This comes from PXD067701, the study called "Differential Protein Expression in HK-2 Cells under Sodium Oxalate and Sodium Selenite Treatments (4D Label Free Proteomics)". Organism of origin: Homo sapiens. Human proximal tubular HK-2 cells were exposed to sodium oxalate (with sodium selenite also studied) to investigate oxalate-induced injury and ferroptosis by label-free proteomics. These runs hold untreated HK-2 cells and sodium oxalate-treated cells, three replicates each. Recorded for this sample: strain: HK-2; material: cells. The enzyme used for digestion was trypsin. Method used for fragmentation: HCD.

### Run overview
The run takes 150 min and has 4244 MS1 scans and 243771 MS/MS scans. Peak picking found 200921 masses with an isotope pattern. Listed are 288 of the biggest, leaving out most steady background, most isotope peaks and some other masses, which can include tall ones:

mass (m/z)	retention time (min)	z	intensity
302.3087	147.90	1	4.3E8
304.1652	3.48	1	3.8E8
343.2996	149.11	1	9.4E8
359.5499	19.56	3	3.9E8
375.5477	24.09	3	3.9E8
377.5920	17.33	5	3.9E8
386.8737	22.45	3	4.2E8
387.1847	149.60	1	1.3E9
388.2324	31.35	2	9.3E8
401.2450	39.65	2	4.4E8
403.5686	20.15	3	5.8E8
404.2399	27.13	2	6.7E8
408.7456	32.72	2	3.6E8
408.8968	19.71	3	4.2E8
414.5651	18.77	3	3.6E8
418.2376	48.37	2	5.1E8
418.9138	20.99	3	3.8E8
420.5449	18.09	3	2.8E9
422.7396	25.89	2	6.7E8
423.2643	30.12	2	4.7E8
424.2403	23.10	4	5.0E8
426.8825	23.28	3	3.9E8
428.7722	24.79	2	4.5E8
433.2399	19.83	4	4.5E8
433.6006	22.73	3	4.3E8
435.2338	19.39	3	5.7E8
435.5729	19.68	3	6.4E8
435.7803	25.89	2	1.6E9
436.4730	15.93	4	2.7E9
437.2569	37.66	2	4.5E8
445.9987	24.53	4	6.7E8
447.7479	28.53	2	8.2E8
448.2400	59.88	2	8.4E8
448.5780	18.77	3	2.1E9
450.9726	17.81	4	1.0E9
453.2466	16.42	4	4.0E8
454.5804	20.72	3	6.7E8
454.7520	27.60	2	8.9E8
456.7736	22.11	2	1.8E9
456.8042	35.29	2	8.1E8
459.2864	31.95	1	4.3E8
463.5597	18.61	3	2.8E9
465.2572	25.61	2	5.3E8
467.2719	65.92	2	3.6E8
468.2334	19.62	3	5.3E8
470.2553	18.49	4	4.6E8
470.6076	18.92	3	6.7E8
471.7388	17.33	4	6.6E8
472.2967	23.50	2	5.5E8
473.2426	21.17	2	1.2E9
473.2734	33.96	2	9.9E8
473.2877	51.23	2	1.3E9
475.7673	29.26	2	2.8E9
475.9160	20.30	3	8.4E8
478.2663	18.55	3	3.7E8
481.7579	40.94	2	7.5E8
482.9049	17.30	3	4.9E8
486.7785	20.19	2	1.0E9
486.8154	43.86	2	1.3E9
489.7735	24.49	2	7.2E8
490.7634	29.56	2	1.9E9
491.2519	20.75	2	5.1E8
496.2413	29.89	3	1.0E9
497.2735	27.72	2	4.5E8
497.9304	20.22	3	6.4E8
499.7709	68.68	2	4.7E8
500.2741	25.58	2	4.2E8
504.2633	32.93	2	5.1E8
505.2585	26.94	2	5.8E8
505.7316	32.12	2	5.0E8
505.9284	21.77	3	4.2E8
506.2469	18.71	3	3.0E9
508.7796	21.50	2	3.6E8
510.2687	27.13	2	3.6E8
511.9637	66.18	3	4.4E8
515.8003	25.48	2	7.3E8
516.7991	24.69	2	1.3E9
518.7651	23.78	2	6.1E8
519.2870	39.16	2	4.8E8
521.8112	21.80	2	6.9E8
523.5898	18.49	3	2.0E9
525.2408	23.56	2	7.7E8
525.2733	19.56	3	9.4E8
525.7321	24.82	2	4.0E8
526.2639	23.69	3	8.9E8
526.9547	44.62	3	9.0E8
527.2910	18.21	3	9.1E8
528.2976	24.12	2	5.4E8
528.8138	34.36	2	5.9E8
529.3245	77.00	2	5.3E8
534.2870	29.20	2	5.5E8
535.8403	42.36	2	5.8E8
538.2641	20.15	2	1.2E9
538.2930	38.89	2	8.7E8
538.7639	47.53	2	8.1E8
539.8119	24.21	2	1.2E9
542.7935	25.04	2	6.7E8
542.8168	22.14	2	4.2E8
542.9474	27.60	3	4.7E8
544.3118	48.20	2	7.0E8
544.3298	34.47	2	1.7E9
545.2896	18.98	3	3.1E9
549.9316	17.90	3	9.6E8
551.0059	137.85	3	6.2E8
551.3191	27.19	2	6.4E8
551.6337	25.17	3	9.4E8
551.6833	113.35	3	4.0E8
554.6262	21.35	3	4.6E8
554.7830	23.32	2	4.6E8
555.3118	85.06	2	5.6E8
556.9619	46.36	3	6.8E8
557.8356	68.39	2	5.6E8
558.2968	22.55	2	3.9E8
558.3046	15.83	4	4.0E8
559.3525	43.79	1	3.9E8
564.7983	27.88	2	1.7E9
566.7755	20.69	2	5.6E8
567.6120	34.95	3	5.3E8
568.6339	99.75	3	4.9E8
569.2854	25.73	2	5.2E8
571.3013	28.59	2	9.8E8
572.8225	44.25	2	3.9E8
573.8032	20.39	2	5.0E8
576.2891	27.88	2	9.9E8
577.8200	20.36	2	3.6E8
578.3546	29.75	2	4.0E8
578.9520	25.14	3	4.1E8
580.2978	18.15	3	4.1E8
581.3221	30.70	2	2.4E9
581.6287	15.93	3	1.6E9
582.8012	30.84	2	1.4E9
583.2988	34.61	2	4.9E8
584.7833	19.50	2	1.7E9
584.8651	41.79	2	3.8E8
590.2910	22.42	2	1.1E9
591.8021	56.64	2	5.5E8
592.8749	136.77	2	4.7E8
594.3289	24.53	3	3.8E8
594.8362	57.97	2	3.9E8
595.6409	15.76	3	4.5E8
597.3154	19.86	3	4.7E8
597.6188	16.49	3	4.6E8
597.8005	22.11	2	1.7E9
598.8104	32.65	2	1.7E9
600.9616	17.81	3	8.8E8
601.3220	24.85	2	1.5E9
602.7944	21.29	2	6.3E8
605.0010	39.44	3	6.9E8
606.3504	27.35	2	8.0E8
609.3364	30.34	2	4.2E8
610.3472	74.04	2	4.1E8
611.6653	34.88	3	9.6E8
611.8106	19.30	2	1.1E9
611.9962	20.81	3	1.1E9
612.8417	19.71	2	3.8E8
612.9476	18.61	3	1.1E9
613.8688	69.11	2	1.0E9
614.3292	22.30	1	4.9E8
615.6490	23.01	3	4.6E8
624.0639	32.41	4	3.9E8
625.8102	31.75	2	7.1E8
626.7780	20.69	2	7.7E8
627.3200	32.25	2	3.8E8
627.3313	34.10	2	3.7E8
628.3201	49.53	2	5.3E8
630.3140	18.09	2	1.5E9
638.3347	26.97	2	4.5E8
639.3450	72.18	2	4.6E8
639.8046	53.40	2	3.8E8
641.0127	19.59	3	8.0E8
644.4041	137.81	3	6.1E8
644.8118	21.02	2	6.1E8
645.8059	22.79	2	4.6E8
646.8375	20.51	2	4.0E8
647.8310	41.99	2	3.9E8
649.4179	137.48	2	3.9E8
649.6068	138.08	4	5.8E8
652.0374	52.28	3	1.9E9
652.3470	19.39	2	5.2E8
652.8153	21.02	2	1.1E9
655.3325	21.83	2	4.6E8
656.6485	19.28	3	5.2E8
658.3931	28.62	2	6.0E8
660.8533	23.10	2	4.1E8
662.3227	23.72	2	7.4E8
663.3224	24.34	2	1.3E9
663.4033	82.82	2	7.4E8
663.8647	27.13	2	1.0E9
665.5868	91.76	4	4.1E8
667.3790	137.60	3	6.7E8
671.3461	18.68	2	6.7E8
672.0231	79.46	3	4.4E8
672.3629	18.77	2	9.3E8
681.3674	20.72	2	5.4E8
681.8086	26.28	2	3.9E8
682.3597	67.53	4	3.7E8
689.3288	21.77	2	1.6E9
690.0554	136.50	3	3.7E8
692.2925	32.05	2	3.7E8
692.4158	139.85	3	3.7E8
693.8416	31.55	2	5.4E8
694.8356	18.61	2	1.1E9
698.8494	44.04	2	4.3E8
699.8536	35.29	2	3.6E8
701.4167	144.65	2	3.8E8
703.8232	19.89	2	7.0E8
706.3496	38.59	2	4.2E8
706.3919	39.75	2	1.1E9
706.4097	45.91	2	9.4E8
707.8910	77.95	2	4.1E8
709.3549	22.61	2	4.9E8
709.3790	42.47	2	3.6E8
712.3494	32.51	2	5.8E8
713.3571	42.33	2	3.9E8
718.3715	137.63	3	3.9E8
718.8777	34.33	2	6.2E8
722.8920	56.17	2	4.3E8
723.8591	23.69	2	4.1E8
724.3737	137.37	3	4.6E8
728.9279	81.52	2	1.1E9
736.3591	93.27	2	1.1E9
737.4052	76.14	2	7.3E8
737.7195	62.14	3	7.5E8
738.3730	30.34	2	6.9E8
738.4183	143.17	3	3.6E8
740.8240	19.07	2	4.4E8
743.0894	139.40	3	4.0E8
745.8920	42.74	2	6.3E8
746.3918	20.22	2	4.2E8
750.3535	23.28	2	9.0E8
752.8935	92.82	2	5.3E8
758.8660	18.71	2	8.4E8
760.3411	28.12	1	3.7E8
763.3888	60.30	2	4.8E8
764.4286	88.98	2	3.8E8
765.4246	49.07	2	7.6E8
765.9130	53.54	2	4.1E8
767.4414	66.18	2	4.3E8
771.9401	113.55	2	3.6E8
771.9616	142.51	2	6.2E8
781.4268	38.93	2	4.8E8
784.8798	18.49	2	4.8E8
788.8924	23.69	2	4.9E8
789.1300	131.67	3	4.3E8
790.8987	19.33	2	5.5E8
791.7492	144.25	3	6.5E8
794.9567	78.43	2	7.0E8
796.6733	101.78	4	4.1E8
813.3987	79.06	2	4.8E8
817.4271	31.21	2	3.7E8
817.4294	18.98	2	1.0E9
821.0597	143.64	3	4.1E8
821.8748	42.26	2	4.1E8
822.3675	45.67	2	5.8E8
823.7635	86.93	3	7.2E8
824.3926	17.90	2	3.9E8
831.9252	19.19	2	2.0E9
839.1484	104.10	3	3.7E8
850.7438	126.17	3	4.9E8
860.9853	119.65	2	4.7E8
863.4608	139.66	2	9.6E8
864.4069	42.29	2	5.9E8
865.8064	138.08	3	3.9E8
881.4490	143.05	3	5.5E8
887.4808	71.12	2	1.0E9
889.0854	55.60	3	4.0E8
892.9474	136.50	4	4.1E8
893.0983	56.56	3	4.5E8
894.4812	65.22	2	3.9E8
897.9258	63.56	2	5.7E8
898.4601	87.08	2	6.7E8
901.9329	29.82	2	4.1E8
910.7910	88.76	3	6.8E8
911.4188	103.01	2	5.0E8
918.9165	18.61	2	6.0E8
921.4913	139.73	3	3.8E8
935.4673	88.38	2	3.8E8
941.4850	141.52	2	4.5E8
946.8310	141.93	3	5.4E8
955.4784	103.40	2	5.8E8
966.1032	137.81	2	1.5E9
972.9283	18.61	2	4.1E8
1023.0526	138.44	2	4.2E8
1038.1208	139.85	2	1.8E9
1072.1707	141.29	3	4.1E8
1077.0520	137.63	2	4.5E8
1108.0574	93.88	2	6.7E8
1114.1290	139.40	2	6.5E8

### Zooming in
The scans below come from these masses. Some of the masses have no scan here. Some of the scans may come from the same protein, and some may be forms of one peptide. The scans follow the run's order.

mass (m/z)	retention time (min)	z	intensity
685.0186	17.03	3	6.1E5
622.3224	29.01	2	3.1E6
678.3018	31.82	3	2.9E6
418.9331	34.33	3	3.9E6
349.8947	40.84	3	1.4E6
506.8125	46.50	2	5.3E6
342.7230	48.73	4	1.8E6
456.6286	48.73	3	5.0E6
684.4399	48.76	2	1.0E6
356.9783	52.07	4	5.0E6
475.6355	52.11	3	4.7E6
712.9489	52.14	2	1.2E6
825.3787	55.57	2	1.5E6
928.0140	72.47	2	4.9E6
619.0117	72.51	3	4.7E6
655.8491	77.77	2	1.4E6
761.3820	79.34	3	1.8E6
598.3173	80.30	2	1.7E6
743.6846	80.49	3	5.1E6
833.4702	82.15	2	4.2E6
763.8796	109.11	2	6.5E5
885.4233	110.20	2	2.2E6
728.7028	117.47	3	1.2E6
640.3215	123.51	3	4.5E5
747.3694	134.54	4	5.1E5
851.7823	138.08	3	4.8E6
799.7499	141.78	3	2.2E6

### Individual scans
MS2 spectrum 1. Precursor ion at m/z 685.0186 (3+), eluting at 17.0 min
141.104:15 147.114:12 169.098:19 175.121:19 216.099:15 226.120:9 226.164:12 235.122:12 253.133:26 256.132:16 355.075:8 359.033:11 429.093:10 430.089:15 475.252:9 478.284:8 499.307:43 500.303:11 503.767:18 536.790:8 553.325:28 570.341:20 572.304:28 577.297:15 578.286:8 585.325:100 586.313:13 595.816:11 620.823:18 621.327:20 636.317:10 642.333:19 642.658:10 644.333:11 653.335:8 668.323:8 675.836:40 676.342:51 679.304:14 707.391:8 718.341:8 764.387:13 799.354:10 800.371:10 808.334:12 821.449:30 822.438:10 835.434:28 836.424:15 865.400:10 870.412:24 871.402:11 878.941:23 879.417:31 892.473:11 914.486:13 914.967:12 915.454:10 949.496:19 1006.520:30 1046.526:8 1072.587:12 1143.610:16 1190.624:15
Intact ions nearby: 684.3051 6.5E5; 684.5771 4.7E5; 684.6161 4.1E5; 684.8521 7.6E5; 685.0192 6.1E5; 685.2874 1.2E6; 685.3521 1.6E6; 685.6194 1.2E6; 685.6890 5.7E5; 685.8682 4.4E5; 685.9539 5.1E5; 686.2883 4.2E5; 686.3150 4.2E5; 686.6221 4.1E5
Peptide matches:
1. GAPASPSASHPQGLDTTPKPH (85%)
Explained peaks:
m/z 835.434: y16++
m/z 253.133: y2+
m/z 870.412: y17-NH3++
m/z 878.941: y17++
m/z 621.327: b14-H2O++ iso1
m/z 949.496: b20++
m/z 620.823: b14-H2O++
m/z 1190.624: y11+
m/z 235.122: y2-H2O+
m/z 595.816: y11++
m/z 226.120: b3+
m/z 478.284: y4+

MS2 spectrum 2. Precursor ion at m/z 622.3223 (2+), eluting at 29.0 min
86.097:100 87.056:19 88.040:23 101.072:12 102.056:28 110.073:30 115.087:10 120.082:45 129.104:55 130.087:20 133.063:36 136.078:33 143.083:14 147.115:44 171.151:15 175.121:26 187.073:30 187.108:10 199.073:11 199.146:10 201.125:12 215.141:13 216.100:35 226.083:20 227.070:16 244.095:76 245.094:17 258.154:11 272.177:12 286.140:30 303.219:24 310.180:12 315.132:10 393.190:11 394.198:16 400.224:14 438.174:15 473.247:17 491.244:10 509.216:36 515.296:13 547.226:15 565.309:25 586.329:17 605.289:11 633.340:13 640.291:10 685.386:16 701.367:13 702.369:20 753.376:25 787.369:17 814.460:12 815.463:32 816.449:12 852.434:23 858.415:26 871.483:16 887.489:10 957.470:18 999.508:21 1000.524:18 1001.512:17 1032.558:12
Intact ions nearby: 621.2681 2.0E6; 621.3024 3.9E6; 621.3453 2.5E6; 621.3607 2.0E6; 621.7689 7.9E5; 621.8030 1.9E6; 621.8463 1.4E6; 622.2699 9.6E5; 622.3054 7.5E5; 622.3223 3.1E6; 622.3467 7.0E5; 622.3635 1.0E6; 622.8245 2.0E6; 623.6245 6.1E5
Peptide matches:
1. NEESVVIYYK (99%)
Explained peaks:
m/z 86.097: imm(L/I)
m/z 244.095: b2+
m/z 129.104: y1-H2O+
m/z 147.115: y1+
m/z 216.100: a2+
m/z 136.078: imm(Y)
m/z 102.056: imm(E)
m/z 753.376: b7-H2O+
m/z 226.083: b2-H2O+
m/z 130.087: y1-NH3+
m/z 87.056: a1+
m/z 1000.524: y8+
m/z 586.329: y4+
m/z 473.247: y3+
m/z 871.483: y7+
m/z 227.070: b2-NH3+
m/z 685.386: y5+
m/z 310.180: y2+
m/z 640.291: b6-H2O+

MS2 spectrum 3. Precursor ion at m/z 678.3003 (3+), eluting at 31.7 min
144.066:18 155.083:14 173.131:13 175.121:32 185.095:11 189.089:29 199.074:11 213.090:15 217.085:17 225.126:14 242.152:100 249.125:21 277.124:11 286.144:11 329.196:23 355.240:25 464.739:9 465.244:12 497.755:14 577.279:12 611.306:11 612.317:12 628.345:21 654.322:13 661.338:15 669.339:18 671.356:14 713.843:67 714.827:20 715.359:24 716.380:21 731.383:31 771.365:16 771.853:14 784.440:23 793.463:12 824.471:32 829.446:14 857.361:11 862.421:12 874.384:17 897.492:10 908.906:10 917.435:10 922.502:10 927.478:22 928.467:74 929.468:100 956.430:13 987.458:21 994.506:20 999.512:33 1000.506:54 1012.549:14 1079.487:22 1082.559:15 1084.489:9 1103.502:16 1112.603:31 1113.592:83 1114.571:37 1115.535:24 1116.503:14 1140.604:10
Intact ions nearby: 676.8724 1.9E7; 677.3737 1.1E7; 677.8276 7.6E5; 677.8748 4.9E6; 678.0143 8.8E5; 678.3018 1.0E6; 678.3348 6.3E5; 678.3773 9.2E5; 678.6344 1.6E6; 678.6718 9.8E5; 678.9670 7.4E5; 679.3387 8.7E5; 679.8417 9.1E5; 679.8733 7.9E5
Peptide matches:
1. DTGSMDPDVQLC[Carbamidomethyl]HC[Carbamidomethyl]IER (90%)
Explained peaks:
m/z 713.843: y11++
m/z 175.121: y1+
m/z 189.089: a2+
m/z 1115.535: y8+
m/z 987.458: y7+
m/z 874.384: y6+
m/z 217.085: b2+
m/z 771.365: y12++
m/z 577.279: y4+
m/z 199.074: b2-H2O+
m/z 857.361: y6-NH3+
m/z 908.906: y15++

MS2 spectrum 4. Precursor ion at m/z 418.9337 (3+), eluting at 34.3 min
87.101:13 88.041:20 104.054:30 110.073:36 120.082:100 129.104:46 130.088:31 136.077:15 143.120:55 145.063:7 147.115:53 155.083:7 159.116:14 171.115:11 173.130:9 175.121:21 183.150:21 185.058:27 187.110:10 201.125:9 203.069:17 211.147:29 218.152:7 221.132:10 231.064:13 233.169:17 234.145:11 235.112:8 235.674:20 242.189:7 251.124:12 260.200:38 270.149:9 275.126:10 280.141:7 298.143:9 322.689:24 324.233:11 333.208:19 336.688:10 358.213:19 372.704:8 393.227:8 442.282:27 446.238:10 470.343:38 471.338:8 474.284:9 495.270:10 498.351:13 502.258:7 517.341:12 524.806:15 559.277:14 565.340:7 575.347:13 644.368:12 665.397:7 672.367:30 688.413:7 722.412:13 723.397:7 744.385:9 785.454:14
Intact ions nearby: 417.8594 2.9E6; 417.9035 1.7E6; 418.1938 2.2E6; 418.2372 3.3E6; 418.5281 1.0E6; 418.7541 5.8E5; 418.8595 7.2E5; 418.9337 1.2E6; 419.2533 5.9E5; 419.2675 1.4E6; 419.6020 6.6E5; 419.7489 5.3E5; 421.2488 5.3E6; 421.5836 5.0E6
Peptide matches:
1. GIHHGGLLPILK (99%)
Explained peaks:
m/z 143.120: a2+
m/z 147.115: y1+
m/z 129.104: y1-H2O+
m/z 470.343: y4+
m/z 260.200: y2+
m/z 110.073: imm(H)
m/z 130.088: y1-NH3+
m/z 672.367: b7+
m/z 235.674: y4++
m/z 785.454: b8+
m/z 559.277: b6+
m/z 644.368: a7+
m/z 171.115: b2+
m/z 324.233: internal LLP
m/z 336.688: b7++
m/z 393.227: b8++
m/z 280.141: b6++
m/z 502.258: b5+
m/z 242.189: y2-H2O+

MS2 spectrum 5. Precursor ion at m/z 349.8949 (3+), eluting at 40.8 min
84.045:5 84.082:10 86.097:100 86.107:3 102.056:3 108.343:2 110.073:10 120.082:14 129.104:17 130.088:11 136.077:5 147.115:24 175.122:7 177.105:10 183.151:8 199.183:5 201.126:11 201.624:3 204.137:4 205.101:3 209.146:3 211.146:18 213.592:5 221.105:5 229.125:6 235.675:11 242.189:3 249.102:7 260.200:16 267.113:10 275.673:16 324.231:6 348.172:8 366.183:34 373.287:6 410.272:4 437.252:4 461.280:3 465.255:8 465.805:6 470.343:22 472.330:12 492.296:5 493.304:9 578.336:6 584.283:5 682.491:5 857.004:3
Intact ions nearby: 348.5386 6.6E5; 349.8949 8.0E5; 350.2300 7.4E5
Peptide matches:
1. VEHVLPLLK (99%)
Explained peaks:
m/z 86.097: imm(L/I)
m/z 366.183: b3+
m/z 147.115: y1+
m/z 470.343: y4+
m/z 211.146: internal LP
m/z 129.104: y1-H2O+
m/z 260.200: y2+
m/z 201.126: a2+
m/z 235.675: y4++
m/z 130.088: y1-NH3+
m/z 267.113: internal EH
m/z 110.073: imm(H)
m/z 84.082: imm(K-NH3)
m/z 465.255: b4+
m/z 348.172: b3-H2O+
m/z 183.151: internal LP-CO
m/z 249.102: internal EH-H2O
m/z 324.231: internal LPL
m/z 373.287: y3+
m/z 578.336: b5+
m/z 229.125: b2+
m/z 465.805: y8-H2O++
m/z 682.491: y6+
m/z 84.045: imm(E-H2O)
m/z 102.056: imm(E)
m/z 242.189: y2-H2O+

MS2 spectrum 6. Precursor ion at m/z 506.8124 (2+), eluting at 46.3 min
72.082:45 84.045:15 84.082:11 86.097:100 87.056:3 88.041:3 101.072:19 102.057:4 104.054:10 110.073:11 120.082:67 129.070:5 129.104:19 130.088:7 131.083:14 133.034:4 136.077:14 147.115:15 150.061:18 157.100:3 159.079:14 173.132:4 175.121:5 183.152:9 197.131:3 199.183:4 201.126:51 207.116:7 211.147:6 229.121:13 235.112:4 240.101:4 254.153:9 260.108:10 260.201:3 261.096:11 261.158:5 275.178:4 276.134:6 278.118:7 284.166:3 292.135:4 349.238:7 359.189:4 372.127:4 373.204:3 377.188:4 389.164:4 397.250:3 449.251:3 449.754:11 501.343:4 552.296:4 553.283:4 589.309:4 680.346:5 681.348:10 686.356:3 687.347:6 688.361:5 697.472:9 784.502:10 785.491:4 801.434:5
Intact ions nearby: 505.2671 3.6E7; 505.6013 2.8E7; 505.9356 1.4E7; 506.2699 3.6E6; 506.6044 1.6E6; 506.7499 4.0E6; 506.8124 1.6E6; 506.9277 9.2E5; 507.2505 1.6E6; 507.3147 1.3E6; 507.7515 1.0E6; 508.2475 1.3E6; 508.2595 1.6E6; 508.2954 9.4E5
Peptide matches:
1. DISPVLLQK (45%)
Explained peaks:
m/z 86.097: imm(L/I)
m/z 201.126: a2+
m/z 72.082: imm(V)
m/z 101.072: imm(Q)
m/z 129.104: y1-H2O+
m/z 147.115: y1+
m/z 84.045: imm(Q-NH3)
m/z 229.121: b2+
m/z 84.082: imm(K-NH3)
m/z 784.502: y7+
m/z 697.472: y6+
m/z 349.238: y6++
m/z 130.088: y1-NH3+
m/z 275.178: y2+
m/z 501.343: y4+
m/z 284.166: internal SPV
m/z 88.041: a1+
m/z 397.250: internal ISPV

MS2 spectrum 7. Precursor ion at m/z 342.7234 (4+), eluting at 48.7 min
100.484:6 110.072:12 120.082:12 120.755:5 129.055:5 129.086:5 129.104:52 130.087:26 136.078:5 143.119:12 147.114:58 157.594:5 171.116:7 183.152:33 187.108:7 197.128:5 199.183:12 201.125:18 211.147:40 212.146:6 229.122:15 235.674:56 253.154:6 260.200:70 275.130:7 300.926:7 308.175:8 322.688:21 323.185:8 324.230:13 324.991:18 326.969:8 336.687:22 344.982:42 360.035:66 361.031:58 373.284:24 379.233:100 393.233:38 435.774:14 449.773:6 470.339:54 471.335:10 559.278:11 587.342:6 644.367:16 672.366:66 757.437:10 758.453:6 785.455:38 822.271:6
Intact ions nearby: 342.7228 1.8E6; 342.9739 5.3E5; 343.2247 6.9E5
Against scan 4, the neutral mass is about 113.09 Da heavier. Recurring here: scan 4's y1+, y2+, y4+ and y4++. Shifted by that mass, divided by the ion's charge: that scan's b6+ to 672.366 (b7+ here), b6++ to 336.687 (b7++ here), b7+ to 785.455 (b8+ here), b7++ to 393.233 (b8++ here), b8++ to 449.773 (b9++ here).
Peptide matches:
1. IGIHHGGLLPILK (99%)
Explained peaks:
m/z 260.200: y2+
m/z 672.366: b7+
m/z 147.114: y1+
m/z 235.674: y4++
m/z 470.339: y4+
m/z 129.104: y1-H2O+
m/z 785.455: b8+
m/z 393.233: b8++
m/z 130.087: y1-NH3+
m/z 373.284: y3+
m/z 336.687: b7++
m/z 644.367: a7+
m/z 324.230: internal LLP
m/z 110.072: imm(H)
m/z 143.119: a2+
m/z 308.175: b6++
m/z 171.116: b2+
m/z 449.773: b9++

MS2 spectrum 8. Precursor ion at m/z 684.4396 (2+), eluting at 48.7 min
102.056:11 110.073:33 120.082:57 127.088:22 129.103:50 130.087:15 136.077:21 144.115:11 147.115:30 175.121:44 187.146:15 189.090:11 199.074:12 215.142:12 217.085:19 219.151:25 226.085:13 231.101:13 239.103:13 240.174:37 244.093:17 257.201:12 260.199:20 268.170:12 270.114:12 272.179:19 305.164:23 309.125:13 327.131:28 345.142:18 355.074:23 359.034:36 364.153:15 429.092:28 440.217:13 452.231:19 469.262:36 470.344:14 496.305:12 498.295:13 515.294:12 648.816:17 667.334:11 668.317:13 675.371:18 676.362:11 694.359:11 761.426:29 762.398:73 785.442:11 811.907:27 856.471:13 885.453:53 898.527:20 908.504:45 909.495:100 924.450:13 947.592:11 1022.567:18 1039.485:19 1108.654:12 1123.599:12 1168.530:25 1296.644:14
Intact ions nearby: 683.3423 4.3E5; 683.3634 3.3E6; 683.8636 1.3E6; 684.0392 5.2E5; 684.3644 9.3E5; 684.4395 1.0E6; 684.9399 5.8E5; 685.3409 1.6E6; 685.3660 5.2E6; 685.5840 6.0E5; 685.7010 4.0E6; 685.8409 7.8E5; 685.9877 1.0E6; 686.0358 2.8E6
The same neutral mass as scan 7, at another charge and at about the same time. Shared peaks include that scan's b8+, y1+ and y2+.
Peptide matches:
1. IGIHHGGLLPILK (80%)
Explained peaks:
m/z 129.103: y1-H2O+
m/z 110.073: imm(H)
m/z 147.115: y1+
m/z 898.527: b9+
m/z 260.199: y2+
m/z 130.087: y1-NH3+
m/z 498.295: b10++
m/z 1108.654: b11+
m/z 785.442: b8+
m/z 947.592: y9+

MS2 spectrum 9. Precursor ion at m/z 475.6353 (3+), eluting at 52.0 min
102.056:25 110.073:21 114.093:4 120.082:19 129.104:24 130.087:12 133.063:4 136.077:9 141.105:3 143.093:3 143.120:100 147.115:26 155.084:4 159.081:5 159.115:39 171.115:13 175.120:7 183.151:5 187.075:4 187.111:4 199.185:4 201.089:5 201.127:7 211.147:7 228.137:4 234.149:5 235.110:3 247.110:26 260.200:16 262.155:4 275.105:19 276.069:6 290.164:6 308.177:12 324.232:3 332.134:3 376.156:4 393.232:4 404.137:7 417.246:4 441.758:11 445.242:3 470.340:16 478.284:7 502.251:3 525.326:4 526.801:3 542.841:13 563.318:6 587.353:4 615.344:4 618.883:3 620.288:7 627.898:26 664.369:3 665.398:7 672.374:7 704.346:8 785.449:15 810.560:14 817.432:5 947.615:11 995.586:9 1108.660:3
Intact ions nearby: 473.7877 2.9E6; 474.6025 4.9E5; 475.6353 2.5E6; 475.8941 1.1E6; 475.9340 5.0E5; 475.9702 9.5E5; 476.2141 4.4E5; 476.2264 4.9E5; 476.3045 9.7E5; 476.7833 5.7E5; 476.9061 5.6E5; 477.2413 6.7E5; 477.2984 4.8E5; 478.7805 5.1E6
Against scan 7, the neutral mass is about 57.02 Da heavier. The peaks in common include that scan's y1+, y2+ and y4+. Shifted by that mass: that scan's b2+ to 228.137 (b3+ here).
Peptide matches:
1. GIGIHHGGLLPILK (98%)
Explained peaks:
m/z 143.120: a2+
m/z 147.115: y1+
m/z 627.898: y12++
m/z 129.104: y1-H2O+
m/z 110.073: imm(H)
m/z 470.340: y4+
m/z 260.200: y2+
m/z 810.560: y8+
m/z 171.115: b2+
m/z 542.841: y10++
m/z 308.177: b6++
m/z 130.087: y1-NH3+
m/z 947.615: y9+
m/z 211.147: internal LP
m/z 478.284: b5+
m/z 183.151: internal LP-CO
m/z 228.137: b3+
m/z 615.344: b6+
m/z 324.232: internal LLP

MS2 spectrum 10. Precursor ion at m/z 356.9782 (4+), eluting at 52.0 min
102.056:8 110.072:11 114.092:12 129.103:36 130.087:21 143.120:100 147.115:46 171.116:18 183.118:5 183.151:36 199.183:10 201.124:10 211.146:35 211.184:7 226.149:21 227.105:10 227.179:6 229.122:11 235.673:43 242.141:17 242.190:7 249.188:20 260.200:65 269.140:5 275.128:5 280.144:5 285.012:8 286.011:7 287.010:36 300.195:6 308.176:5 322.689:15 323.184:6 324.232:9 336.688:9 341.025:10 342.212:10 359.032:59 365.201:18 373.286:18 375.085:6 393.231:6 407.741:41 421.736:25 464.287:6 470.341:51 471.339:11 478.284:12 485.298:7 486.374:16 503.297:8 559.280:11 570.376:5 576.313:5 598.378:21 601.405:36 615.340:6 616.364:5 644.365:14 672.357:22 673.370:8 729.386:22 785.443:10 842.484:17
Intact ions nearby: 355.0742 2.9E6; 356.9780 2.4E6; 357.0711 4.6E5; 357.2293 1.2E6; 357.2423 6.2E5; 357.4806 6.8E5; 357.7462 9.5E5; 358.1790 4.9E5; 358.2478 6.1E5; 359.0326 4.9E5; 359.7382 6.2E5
The same neutral mass as scan 9, in a different charge state and at about the same time. The peaks in common include that scan's b2+, b5+, b6+, b6++, y1+, y2+ and y4+.
Peptide matches:
1. GIGIHHGGLLPILK (99%)
Explained peaks:
m/z 143.120: a2+
m/z 260.200: y2+
m/z 470.341: y4+
m/z 147.115: y1+
m/z 235.673: y4++
m/z 183.151: internal LP-CO
m/z 129.103: y1-H2O+
m/z 211.146: internal LP
m/z 421.736: b9++
m/z 672.357: b7+
m/z 729.386: b8+
m/z 130.087: y1-NH3+
m/z 365.201: b8++
m/z 171.116: b2+
m/z 373.286: y3+
m/z 842.484: b9+
m/z 478.284: b5+
m/z 110.072: imm(H)
m/z 199.183: internal LL-CO
m/z 324.232: internal LLP
m/z 336.688: b7++
m/z 242.190: y2-H2O+
m/z 300.195: y11++++
m/z 615.340: b6+
m/z 227.179: internal LL
m/z 308.176: b6++
m/z 275.128: internal HH

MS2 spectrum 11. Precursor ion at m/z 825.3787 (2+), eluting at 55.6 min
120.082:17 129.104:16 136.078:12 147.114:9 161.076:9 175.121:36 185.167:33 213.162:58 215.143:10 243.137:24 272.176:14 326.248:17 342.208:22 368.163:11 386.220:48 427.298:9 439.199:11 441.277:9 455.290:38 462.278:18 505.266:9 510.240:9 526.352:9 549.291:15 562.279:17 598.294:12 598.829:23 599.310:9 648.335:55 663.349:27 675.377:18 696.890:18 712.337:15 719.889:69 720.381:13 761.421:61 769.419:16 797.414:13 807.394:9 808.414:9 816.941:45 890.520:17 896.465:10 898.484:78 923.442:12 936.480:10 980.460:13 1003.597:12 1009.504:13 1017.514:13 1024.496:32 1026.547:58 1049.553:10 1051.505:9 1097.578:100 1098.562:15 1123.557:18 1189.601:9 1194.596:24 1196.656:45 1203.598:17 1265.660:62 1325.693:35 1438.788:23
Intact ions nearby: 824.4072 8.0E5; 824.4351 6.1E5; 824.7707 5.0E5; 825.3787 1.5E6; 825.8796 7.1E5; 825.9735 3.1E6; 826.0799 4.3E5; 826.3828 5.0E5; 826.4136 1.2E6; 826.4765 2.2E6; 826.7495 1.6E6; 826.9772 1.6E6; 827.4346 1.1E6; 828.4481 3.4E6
Peptide matches:
1. GMEEGEDNLLC[Carbamidomethyl]NLR (90%)
Explained peaks:
m/z 175.121: y1+
m/z 1203.598: y10+
m/z 562.279: y4+
m/z 1017.514: y8+
m/z 161.076: a2+
Likely interfering peptide: EQQAAVTSSIMQAMR (2+), giving y8+ 923.442, y9+ 1024.496, y10+ 1123.557, y11+ 1194.596

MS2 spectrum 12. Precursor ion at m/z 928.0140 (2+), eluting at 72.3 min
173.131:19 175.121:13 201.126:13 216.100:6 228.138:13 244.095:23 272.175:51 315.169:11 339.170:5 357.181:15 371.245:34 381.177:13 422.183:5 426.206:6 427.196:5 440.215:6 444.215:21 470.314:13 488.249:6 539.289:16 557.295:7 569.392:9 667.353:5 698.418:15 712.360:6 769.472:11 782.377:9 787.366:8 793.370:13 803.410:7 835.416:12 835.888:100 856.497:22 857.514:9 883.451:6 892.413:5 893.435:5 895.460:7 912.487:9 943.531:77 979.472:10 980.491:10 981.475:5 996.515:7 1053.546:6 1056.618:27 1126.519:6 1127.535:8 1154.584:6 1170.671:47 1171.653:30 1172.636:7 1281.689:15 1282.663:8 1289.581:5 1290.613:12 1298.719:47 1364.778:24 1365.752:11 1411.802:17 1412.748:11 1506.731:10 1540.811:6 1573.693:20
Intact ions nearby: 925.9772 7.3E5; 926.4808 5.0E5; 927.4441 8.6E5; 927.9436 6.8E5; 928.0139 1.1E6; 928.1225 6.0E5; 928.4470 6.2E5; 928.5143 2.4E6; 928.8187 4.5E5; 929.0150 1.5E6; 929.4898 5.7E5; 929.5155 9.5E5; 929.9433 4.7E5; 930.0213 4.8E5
Peptide matches:
1. TVNELQNLSSAEVVVPR (99%)
Explained peaks:
m/z 943.531: y9+
m/z 272.175: y2+
m/z 1298.719: y12+
m/z 1170.671: y11+
m/z 371.245: y3+
m/z 1056.618: y10+
m/z 244.095: internal NE
m/z 856.497: y8+
m/z 444.215: b4+
m/z 173.131: a2+
m/z 1411.802: y13+
m/z 539.289: b5-H2O+
m/z 1281.689: y12-NH3+
m/z 357.181: internal NEL
m/z 698.418: y6+
m/z 470.314: y4+
m/z 228.138: internal NL
m/z 175.121: y1+
m/z 201.126: b2+
m/z 315.169: b3+
m/z 769.472: y7+
m/z 912.487: b8+
m/z 782.377: b7-NH3+
m/z 895.460: b8-NH3+
m/z 557.295: b5+
m/z 426.206: b4-H2O+
m/z 216.100: internal NE-CO
m/z 667.353: b6-H2O+
m/z 339.170: internal NEL-H2O

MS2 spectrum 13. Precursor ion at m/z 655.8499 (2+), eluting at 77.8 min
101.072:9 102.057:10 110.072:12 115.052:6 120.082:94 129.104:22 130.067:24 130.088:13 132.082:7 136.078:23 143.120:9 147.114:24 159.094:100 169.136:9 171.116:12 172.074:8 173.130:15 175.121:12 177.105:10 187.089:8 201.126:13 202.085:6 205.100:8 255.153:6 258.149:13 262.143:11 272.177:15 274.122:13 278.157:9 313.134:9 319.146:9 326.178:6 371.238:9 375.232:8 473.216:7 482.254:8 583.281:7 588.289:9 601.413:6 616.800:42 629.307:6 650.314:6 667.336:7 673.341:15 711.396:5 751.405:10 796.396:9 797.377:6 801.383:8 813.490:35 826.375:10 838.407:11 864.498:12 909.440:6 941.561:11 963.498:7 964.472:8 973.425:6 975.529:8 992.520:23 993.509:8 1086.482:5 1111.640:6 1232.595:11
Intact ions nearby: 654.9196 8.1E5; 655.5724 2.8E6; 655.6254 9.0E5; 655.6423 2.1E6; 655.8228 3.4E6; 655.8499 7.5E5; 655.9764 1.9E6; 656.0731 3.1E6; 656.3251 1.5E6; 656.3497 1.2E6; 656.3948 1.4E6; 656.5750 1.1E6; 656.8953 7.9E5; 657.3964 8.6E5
Peptide matches:
1. NGFQLENFTLK (85%)
Explained peaks:
m/z 120.082: imm(F)
m/z 147.114: y1+
m/z 129.104: y1-H2O+
m/z 130.088: y1-NH3+
m/z 864.498: y7+
m/z 751.405: y6+
m/z 102.057: imm(E)
m/z 319.146: b3+
m/z 101.072: imm(Q)
m/z 975.529: y8-NH3+
m/z 172.074: b2+

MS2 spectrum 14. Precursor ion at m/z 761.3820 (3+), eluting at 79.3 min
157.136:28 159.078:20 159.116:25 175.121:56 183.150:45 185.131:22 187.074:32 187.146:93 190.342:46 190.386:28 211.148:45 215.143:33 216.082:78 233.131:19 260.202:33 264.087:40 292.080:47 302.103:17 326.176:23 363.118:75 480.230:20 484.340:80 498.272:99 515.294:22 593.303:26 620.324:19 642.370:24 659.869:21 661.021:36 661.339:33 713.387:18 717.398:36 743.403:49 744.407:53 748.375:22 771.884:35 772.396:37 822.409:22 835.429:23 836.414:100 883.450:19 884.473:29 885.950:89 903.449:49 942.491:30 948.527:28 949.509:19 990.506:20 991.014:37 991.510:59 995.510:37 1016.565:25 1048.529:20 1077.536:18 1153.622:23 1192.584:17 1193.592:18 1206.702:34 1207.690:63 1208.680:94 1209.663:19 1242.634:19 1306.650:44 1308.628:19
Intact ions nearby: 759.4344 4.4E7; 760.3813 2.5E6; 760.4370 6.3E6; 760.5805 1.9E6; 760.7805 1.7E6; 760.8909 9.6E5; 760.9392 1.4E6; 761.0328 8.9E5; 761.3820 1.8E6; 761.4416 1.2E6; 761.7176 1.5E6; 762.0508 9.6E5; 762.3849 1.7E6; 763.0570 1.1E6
Peptide matches:
1. GEDPLVEGC[Carbamidomethyl]TAHDLDSVAGVLK (90%)
Explained peaks:
m/z 836.414: y16++
m/z 885.950: y17++
m/z 991.510: y19++ iso1
m/z 991.014: y19++
m/z 771.884: y15++
m/z 260.202: y2+
m/z 187.074: b2+
m/z 942.491: y18++
m/z 593.303: b6-H2O+
m/z 1016.565: y10+
m/z 1153.622: y11+
m/z 159.078: a2+
m/z 1048.529: y20++
m/z 302.103: b3+

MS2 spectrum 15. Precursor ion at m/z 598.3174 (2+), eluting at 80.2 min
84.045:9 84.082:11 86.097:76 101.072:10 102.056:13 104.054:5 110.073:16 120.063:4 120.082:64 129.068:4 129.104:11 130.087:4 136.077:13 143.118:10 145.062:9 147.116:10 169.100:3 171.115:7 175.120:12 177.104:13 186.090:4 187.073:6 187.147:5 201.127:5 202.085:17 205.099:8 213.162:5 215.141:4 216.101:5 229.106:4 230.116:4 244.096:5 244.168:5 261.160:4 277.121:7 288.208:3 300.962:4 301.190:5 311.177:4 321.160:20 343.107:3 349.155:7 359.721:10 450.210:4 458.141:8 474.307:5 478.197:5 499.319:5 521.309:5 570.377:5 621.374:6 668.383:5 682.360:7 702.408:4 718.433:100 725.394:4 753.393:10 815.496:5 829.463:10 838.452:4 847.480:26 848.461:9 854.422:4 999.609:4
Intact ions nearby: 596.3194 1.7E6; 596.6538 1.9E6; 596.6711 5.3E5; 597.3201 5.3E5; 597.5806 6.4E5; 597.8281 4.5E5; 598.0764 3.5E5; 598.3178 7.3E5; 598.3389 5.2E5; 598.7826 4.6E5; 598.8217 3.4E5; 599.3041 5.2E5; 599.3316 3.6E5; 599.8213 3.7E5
Peptide matches:
1. SGGFEPFSVLR (99%)
Explained peaks:
m/z 718.433: y6+
m/z 86.097: imm(L/I)
m/z 120.082: imm(F)
m/z 847.480: y7+
m/z 321.160: a4+
m/z 202.085: b3+
m/z 102.056: imm(E)
m/z 177.104: internal GF-CO
m/z 175.120: y1+
m/z 359.721: y6++
m/z 829.463: y7-H2O+
m/z 84.045: imm(E-H2O)
m/z 145.062: b2+
m/z 205.099: internal GF
m/z 349.155: b4+
m/z 277.121: internal FE
m/z 621.374: y5+
m/z 474.307: y4+
m/z 478.197: b5+
m/z 213.162: internal VL
m/z 288.208: y2+

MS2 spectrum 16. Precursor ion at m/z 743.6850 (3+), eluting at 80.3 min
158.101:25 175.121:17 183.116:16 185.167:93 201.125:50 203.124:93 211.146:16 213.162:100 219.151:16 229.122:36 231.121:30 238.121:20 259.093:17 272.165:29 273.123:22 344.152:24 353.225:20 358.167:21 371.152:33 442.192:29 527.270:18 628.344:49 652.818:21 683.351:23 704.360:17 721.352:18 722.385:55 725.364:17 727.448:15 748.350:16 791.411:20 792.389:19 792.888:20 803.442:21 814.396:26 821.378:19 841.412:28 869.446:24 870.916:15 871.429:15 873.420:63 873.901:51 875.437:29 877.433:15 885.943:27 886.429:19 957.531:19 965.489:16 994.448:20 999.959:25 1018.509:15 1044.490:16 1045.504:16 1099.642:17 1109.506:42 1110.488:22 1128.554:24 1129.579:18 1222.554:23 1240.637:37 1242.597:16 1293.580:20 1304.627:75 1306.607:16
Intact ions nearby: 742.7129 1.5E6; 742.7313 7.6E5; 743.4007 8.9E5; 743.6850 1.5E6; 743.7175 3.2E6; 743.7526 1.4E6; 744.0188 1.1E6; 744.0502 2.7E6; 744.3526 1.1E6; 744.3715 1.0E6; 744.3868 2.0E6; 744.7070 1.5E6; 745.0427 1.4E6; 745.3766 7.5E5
Peptide matches:
1. MVEEVFSNAIDC[Carbamidomethyl]LSDEDKK (90%)
Explained peaks:
m/z 203.124: a2+
m/z 999.959: y17++
m/z 1222.554: y10+
m/z 1293.580: y11+
m/z 994.448: y8+
m/z 821.378: y14++
m/z 870.916: y15++

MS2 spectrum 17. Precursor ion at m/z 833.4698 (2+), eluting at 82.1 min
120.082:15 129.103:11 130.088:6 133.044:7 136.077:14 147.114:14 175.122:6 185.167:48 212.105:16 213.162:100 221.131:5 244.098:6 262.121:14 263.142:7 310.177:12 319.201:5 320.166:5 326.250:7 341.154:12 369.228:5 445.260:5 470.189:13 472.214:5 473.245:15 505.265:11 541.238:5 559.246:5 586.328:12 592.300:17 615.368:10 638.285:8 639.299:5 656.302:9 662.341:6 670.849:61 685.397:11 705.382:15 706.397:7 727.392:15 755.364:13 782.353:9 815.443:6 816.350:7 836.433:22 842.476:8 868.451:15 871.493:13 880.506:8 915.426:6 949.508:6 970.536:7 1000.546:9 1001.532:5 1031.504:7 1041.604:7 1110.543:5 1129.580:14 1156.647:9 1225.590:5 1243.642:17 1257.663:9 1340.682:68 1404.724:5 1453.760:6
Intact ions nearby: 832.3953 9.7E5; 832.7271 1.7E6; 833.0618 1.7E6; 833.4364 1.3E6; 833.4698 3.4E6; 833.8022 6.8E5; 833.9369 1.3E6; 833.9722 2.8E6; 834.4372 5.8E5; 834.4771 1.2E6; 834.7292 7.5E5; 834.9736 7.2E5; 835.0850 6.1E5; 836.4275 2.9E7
Relative to scan 2, the neutral mass is about 422.29 Da heavier. Shared peaks include scan 2's y1+, y2+, y3+, y4+, y5+, y7+ and y8+.
Peptide matches:
1. IVIPNEESVVIYYK (99%)
Explained peaks:
m/z 213.162: b2+
m/z 1340.682: y11+
m/z 670.849: y11++
m/z 185.167: a2+
m/z 1243.642: y10+
m/z 212.105: internal PN
m/z 473.245: y3+
m/z 727.392: y12++
m/z 147.114: y1+
m/z 1129.580: y9+
m/z 136.077: imm(Y)
m/z 871.493: y7+
m/z 310.177: y2+
m/z 586.328: y4+
m/z 685.397: y5+
m/z 129.103: y1-H2O+
m/z 1000.546: y8+
m/z 326.250: b3+
m/z 662.341: y11-NH3++
m/z 1453.760: y12+
m/z 244.098: internal NE
m/z 130.088: y1-NH3+

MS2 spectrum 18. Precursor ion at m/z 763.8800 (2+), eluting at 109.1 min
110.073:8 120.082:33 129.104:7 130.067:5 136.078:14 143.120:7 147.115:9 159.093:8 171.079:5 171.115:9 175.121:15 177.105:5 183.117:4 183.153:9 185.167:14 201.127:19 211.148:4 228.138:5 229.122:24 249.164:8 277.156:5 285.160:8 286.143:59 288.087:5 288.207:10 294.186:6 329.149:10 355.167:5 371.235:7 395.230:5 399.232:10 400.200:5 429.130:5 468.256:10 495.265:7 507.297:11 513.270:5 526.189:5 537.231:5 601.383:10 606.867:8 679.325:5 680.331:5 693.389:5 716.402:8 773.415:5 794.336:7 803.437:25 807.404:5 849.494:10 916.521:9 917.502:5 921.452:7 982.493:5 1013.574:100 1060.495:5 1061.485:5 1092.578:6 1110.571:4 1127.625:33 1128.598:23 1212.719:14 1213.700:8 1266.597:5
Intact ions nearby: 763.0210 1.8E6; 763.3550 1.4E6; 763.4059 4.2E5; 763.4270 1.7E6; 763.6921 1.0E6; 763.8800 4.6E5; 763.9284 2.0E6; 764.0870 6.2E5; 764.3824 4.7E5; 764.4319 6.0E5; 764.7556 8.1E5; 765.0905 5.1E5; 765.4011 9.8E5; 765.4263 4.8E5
Peptide matches:
1. GDDFGWGVVVNFSK (65%)
Explained peaks:
m/z 120.082: imm(F)
m/z 849.494: y8+
m/z 147.115: y1+
m/z 159.093: imm(W)
m/z 129.104: y1-H2O+
m/z 495.265: y4+
m/z 1092.578: y10+
m/z 693.389: y6+
m/z 288.087: b3+

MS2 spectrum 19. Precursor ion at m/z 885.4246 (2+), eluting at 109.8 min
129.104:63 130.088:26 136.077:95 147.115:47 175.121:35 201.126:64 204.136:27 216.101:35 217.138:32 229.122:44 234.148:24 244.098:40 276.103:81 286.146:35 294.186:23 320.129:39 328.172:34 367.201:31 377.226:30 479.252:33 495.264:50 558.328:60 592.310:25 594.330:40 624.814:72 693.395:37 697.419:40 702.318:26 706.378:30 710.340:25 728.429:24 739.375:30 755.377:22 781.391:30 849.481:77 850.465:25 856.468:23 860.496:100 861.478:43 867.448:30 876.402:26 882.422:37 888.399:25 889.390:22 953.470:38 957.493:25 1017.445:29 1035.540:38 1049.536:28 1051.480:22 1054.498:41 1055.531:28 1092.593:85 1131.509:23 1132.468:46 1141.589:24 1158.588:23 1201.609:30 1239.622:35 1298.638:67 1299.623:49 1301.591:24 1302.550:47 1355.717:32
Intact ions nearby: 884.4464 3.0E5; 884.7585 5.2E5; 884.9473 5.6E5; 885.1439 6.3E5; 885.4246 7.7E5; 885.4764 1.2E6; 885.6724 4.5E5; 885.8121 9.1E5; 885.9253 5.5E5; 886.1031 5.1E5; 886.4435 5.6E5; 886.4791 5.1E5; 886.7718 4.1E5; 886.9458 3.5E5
Peptide matches:
1. NEGDDFGWGVVVNFSK (90%)
Explained peaks:
m/z 1092.593: y10+
m/z 849.481: y8+
m/z 129.104: y1-H2O+
m/z 495.264: y4+
m/z 147.115: y1+
m/z 594.330: y5+
m/z 244.098: b2+
m/z 693.395: y6+
m/z 216.101: a2+
m/z 130.088: y1-NH3+
m/z 876.402: prec-H2O++
m/z 234.148: y2+
Likely interfering peptide: KVDIAGIYPPVTTPFTATAEVDYGK (3+), giving y2+ 204.136, y3+ 367.201, y6+ 710.340, b8+ 860.496, y9+ 953.470, y12+ 1298.638

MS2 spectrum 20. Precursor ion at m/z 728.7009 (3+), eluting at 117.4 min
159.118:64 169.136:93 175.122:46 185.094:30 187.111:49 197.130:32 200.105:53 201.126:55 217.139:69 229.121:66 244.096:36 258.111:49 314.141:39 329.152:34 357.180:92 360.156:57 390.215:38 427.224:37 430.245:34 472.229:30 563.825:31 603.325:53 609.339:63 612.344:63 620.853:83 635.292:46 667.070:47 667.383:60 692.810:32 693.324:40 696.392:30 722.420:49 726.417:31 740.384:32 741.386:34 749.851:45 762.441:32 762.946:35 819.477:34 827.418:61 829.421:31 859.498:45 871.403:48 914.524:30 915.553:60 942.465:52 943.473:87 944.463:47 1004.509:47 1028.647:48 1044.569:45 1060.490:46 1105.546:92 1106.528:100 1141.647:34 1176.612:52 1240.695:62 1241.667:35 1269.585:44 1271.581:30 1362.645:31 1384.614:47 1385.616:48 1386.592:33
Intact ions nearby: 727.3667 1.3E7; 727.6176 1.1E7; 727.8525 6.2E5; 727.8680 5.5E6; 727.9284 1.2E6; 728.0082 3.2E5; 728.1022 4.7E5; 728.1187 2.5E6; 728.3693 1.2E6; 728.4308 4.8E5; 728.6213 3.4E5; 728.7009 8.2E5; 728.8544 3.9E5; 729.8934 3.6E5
Peptide matches:
1. LMDVVYTWATGATFAHIC[Carbamidomethyl]K (50%)
Explained peaks:
m/z 1105.546: y10+
m/z 217.139: a2+
m/z 360.156: b3+
m/z 1004.509: y9+
m/z 1362.645: y12+

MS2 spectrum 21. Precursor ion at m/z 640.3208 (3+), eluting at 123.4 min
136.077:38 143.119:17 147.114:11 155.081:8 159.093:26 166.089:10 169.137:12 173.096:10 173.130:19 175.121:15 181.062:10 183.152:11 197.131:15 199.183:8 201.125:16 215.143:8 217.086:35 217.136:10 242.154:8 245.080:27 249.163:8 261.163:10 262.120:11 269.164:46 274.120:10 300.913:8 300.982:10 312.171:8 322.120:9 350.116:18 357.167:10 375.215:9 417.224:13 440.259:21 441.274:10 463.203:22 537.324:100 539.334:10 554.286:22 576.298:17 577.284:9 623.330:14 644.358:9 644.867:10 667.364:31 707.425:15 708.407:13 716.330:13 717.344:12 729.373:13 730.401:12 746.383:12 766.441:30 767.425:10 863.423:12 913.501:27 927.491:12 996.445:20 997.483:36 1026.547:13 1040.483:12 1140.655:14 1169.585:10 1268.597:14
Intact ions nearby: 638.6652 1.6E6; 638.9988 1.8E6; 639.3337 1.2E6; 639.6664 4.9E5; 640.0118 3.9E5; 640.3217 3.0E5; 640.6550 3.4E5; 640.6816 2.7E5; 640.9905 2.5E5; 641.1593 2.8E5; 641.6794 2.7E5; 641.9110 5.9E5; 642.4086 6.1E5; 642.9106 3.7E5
Peptide matches:
1. DENSWFNLFVIHQNR (99%)
Explained peaks:
m/z 217.086: a2+
m/z 667.364: y5+
m/z 766.441: y6+
m/z 245.080: b2+
m/z 913.501: y7+
m/z 159.093: imm(W)
m/z 554.286: y4+
m/z 175.121: y1+
m/z 1140.655: y9+
m/z 417.224: y3+
m/z 375.215: y6-NH3++
m/z 644.358: y10++

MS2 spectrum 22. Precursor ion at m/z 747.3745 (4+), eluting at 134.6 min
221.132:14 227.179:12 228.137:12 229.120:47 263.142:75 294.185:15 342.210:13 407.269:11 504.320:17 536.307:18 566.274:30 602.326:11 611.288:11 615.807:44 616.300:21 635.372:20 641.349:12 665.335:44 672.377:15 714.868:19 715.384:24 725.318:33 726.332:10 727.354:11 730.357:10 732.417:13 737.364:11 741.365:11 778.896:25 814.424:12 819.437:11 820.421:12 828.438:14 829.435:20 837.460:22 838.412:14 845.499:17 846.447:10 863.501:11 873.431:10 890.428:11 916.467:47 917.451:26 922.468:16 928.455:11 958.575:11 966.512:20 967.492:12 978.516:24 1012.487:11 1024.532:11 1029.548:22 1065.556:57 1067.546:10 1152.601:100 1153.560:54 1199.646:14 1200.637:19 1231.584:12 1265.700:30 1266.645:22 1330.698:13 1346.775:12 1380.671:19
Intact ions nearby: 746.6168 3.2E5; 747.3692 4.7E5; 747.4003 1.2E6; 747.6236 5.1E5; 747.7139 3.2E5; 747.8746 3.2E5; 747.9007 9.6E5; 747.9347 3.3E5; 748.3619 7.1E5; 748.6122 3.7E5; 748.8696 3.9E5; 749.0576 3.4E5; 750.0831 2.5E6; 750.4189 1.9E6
Peptide matches: no peptide assigned

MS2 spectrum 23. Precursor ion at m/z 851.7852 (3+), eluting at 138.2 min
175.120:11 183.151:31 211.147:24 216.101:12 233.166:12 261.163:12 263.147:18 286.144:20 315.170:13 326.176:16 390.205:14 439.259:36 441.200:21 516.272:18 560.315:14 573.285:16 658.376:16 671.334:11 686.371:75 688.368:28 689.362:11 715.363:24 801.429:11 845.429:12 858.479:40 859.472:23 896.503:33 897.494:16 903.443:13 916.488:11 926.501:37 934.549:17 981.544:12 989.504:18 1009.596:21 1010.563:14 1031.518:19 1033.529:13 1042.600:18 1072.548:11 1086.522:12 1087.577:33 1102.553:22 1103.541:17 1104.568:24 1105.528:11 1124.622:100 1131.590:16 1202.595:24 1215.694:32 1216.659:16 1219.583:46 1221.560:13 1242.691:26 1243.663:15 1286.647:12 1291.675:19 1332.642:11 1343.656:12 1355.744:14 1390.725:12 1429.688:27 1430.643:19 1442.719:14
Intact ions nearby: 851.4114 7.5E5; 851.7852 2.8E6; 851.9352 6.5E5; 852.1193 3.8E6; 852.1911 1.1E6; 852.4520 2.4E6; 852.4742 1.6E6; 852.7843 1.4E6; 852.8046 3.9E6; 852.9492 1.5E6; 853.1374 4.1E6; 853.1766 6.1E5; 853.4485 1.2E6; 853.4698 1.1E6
Peptide matches:
1. RFPDGIPLLDPIDDMGIQDQGLK (99%)
Explained peaks:
m/z 1124.622: b10+
m/z 686.371: b6+
m/z 1219.583: y11+
m/z 858.479: y8+
m/z 439.259: internal PLLD
m/z 896.503: b8+
m/z 688.368: y6+
m/z 1429.688: y13+
m/z 1104.568: y10+
m/z 715.363: y13++
m/z 1009.596: b9+
m/z 441.200: internal DPID
m/z 286.144: internal DGI
m/z 989.504: y9+
m/z 516.272: b4+
m/z 326.176: internal LDP
m/z 658.376: a6+
m/z 573.285: b5+
m/z 560.315: y5+
m/z 1086.522: y10-H2O+
m/z 671.334: y6-NH3+
m/z 1332.642: y12+

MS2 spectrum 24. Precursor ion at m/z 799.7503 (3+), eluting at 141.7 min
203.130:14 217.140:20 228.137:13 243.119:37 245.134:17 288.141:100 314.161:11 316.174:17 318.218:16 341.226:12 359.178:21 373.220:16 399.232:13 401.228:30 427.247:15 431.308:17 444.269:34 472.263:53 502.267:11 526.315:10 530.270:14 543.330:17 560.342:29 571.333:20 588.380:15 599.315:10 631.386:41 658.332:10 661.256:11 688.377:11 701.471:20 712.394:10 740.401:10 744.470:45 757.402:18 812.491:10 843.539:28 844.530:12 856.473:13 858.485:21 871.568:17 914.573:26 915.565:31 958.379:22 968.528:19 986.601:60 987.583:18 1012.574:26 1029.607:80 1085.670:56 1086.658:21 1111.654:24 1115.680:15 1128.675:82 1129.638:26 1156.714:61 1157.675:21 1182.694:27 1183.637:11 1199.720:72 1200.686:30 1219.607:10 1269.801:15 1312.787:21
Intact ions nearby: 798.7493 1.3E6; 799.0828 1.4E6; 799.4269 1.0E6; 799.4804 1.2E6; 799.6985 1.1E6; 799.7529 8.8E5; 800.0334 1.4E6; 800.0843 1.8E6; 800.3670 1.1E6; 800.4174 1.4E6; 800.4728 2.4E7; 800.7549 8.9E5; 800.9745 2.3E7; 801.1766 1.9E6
Peptide matches:
1. FPDGIPLLDPIDDMGIQDQGLK (60%)
Explained peaks:
m/z 401.228: y7++
m/z 530.270: b5+
m/z 502.267: a5+
m/z 740.401: b7+

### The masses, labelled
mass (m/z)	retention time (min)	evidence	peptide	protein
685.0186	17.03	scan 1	GAPASPSASHPQGLDTTPKPH	ARHGAP4
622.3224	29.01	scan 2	NEESVVIYYK	MTREX
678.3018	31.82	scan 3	DTGSMDPDVQLC[Carbamidomethyl]HC[Carbamidomethyl]IER	INTS2
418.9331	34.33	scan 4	GIHHGGLLPILK	MTREX
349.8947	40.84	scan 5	VEHVLPLLK	MTREX
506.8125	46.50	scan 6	DISPVLLQK (only a guess)	MRE11, if the peptide is right
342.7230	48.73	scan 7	IGIHHGGLLPILK	MTREX
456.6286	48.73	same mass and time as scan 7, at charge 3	IGIHHGGLLPILK	MTREX
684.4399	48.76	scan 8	IGIHHGGLLPILK (uncertain)	MTREX, if the peptide is right
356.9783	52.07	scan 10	GIGIHHGGLLPILK	MTREX
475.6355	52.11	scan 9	GIGIHHGGLLPILK	MTREX
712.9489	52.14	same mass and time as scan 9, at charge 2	GIGIHHGGLLPILK	MTREX
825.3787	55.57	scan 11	GMEEGEDNLLC[Carbamidomethyl]NLR	INTS2
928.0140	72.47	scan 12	TVNELQNLSSAEVVVPR	IGF2BP3
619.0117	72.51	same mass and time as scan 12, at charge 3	TVNELQNLSSAEVVVPR	IGF2BP3
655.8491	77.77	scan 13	NGFQLENFTLK	IGF2BP3
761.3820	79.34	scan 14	GEDPLVEGC[Carbamidomethyl]TAHDLDSVAGVLK	ARHGAP4
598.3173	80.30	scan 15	SGGFEPFSVLR	MRE11
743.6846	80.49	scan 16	MVEEVFSNAIDC[Carbamidomethyl]LSDEDKK	MTREX
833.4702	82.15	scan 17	IVIPNEESVVIYYK	MTREX
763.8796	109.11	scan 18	GDDFGWGVVVNFSK (uncertain)	MTREX, if the peptide is right
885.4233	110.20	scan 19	NEGDDFGWGVVVNFSK	MTREX
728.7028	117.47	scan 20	LMDVVYTWATGATFAHIC[Carbamidomethyl]K (uncertain)	MTREX, if the peptide is right
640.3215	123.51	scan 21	DENSWFNLFVIHQNR	MRE11
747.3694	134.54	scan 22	no label	-
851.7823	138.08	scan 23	RFPDGIPLLDPIDDMGIQDQGLK	MTREX
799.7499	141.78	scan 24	FPDGIPLLDPIDDMGIQDQGLK (uncertain)	MTREX, if the peptide is right

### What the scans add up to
- Scans 1 and 14: 2 peptides of Rho GTPase-activating protein 4 (ARHGAP4, P98171). These scans cover residues 561-582 and 926-946 of its 946 residues.
- Scans 2, 4, 5, 7, 9, 10, 16, 17, 19 and 23: 9 peptides of Exosome RNA helicase MTR4 (MTREX, P42285). These scans cover residues 419-437, 441-449, 451-464, 615-628, 664-679 and 769-791 of its 1042 residues. Scans 8, 18, 20 and 24 may belong here too.
- Scans 3 and 11: 2 peptides of Integrator complex subunit 2 (INTS2, Q9H0H0). These scans cover residues 978-991 and 1175-1191 of its 1204 residues.
- Scans 12 and 13: 2 peptides of Insulin-like growth factor 2 mRNA-binding protein 3 (IGF2BP3, O00425). These scans cover residues 140-150 and 509-525 of its 579 residues.
- Scans 15 and 21: 2 peptides of Double-strand break repair protein MRE11 (MRE11, P49959). These scans cover residues 206-220 and 370-380 of its 708 residues. Scan 6 may belong here too.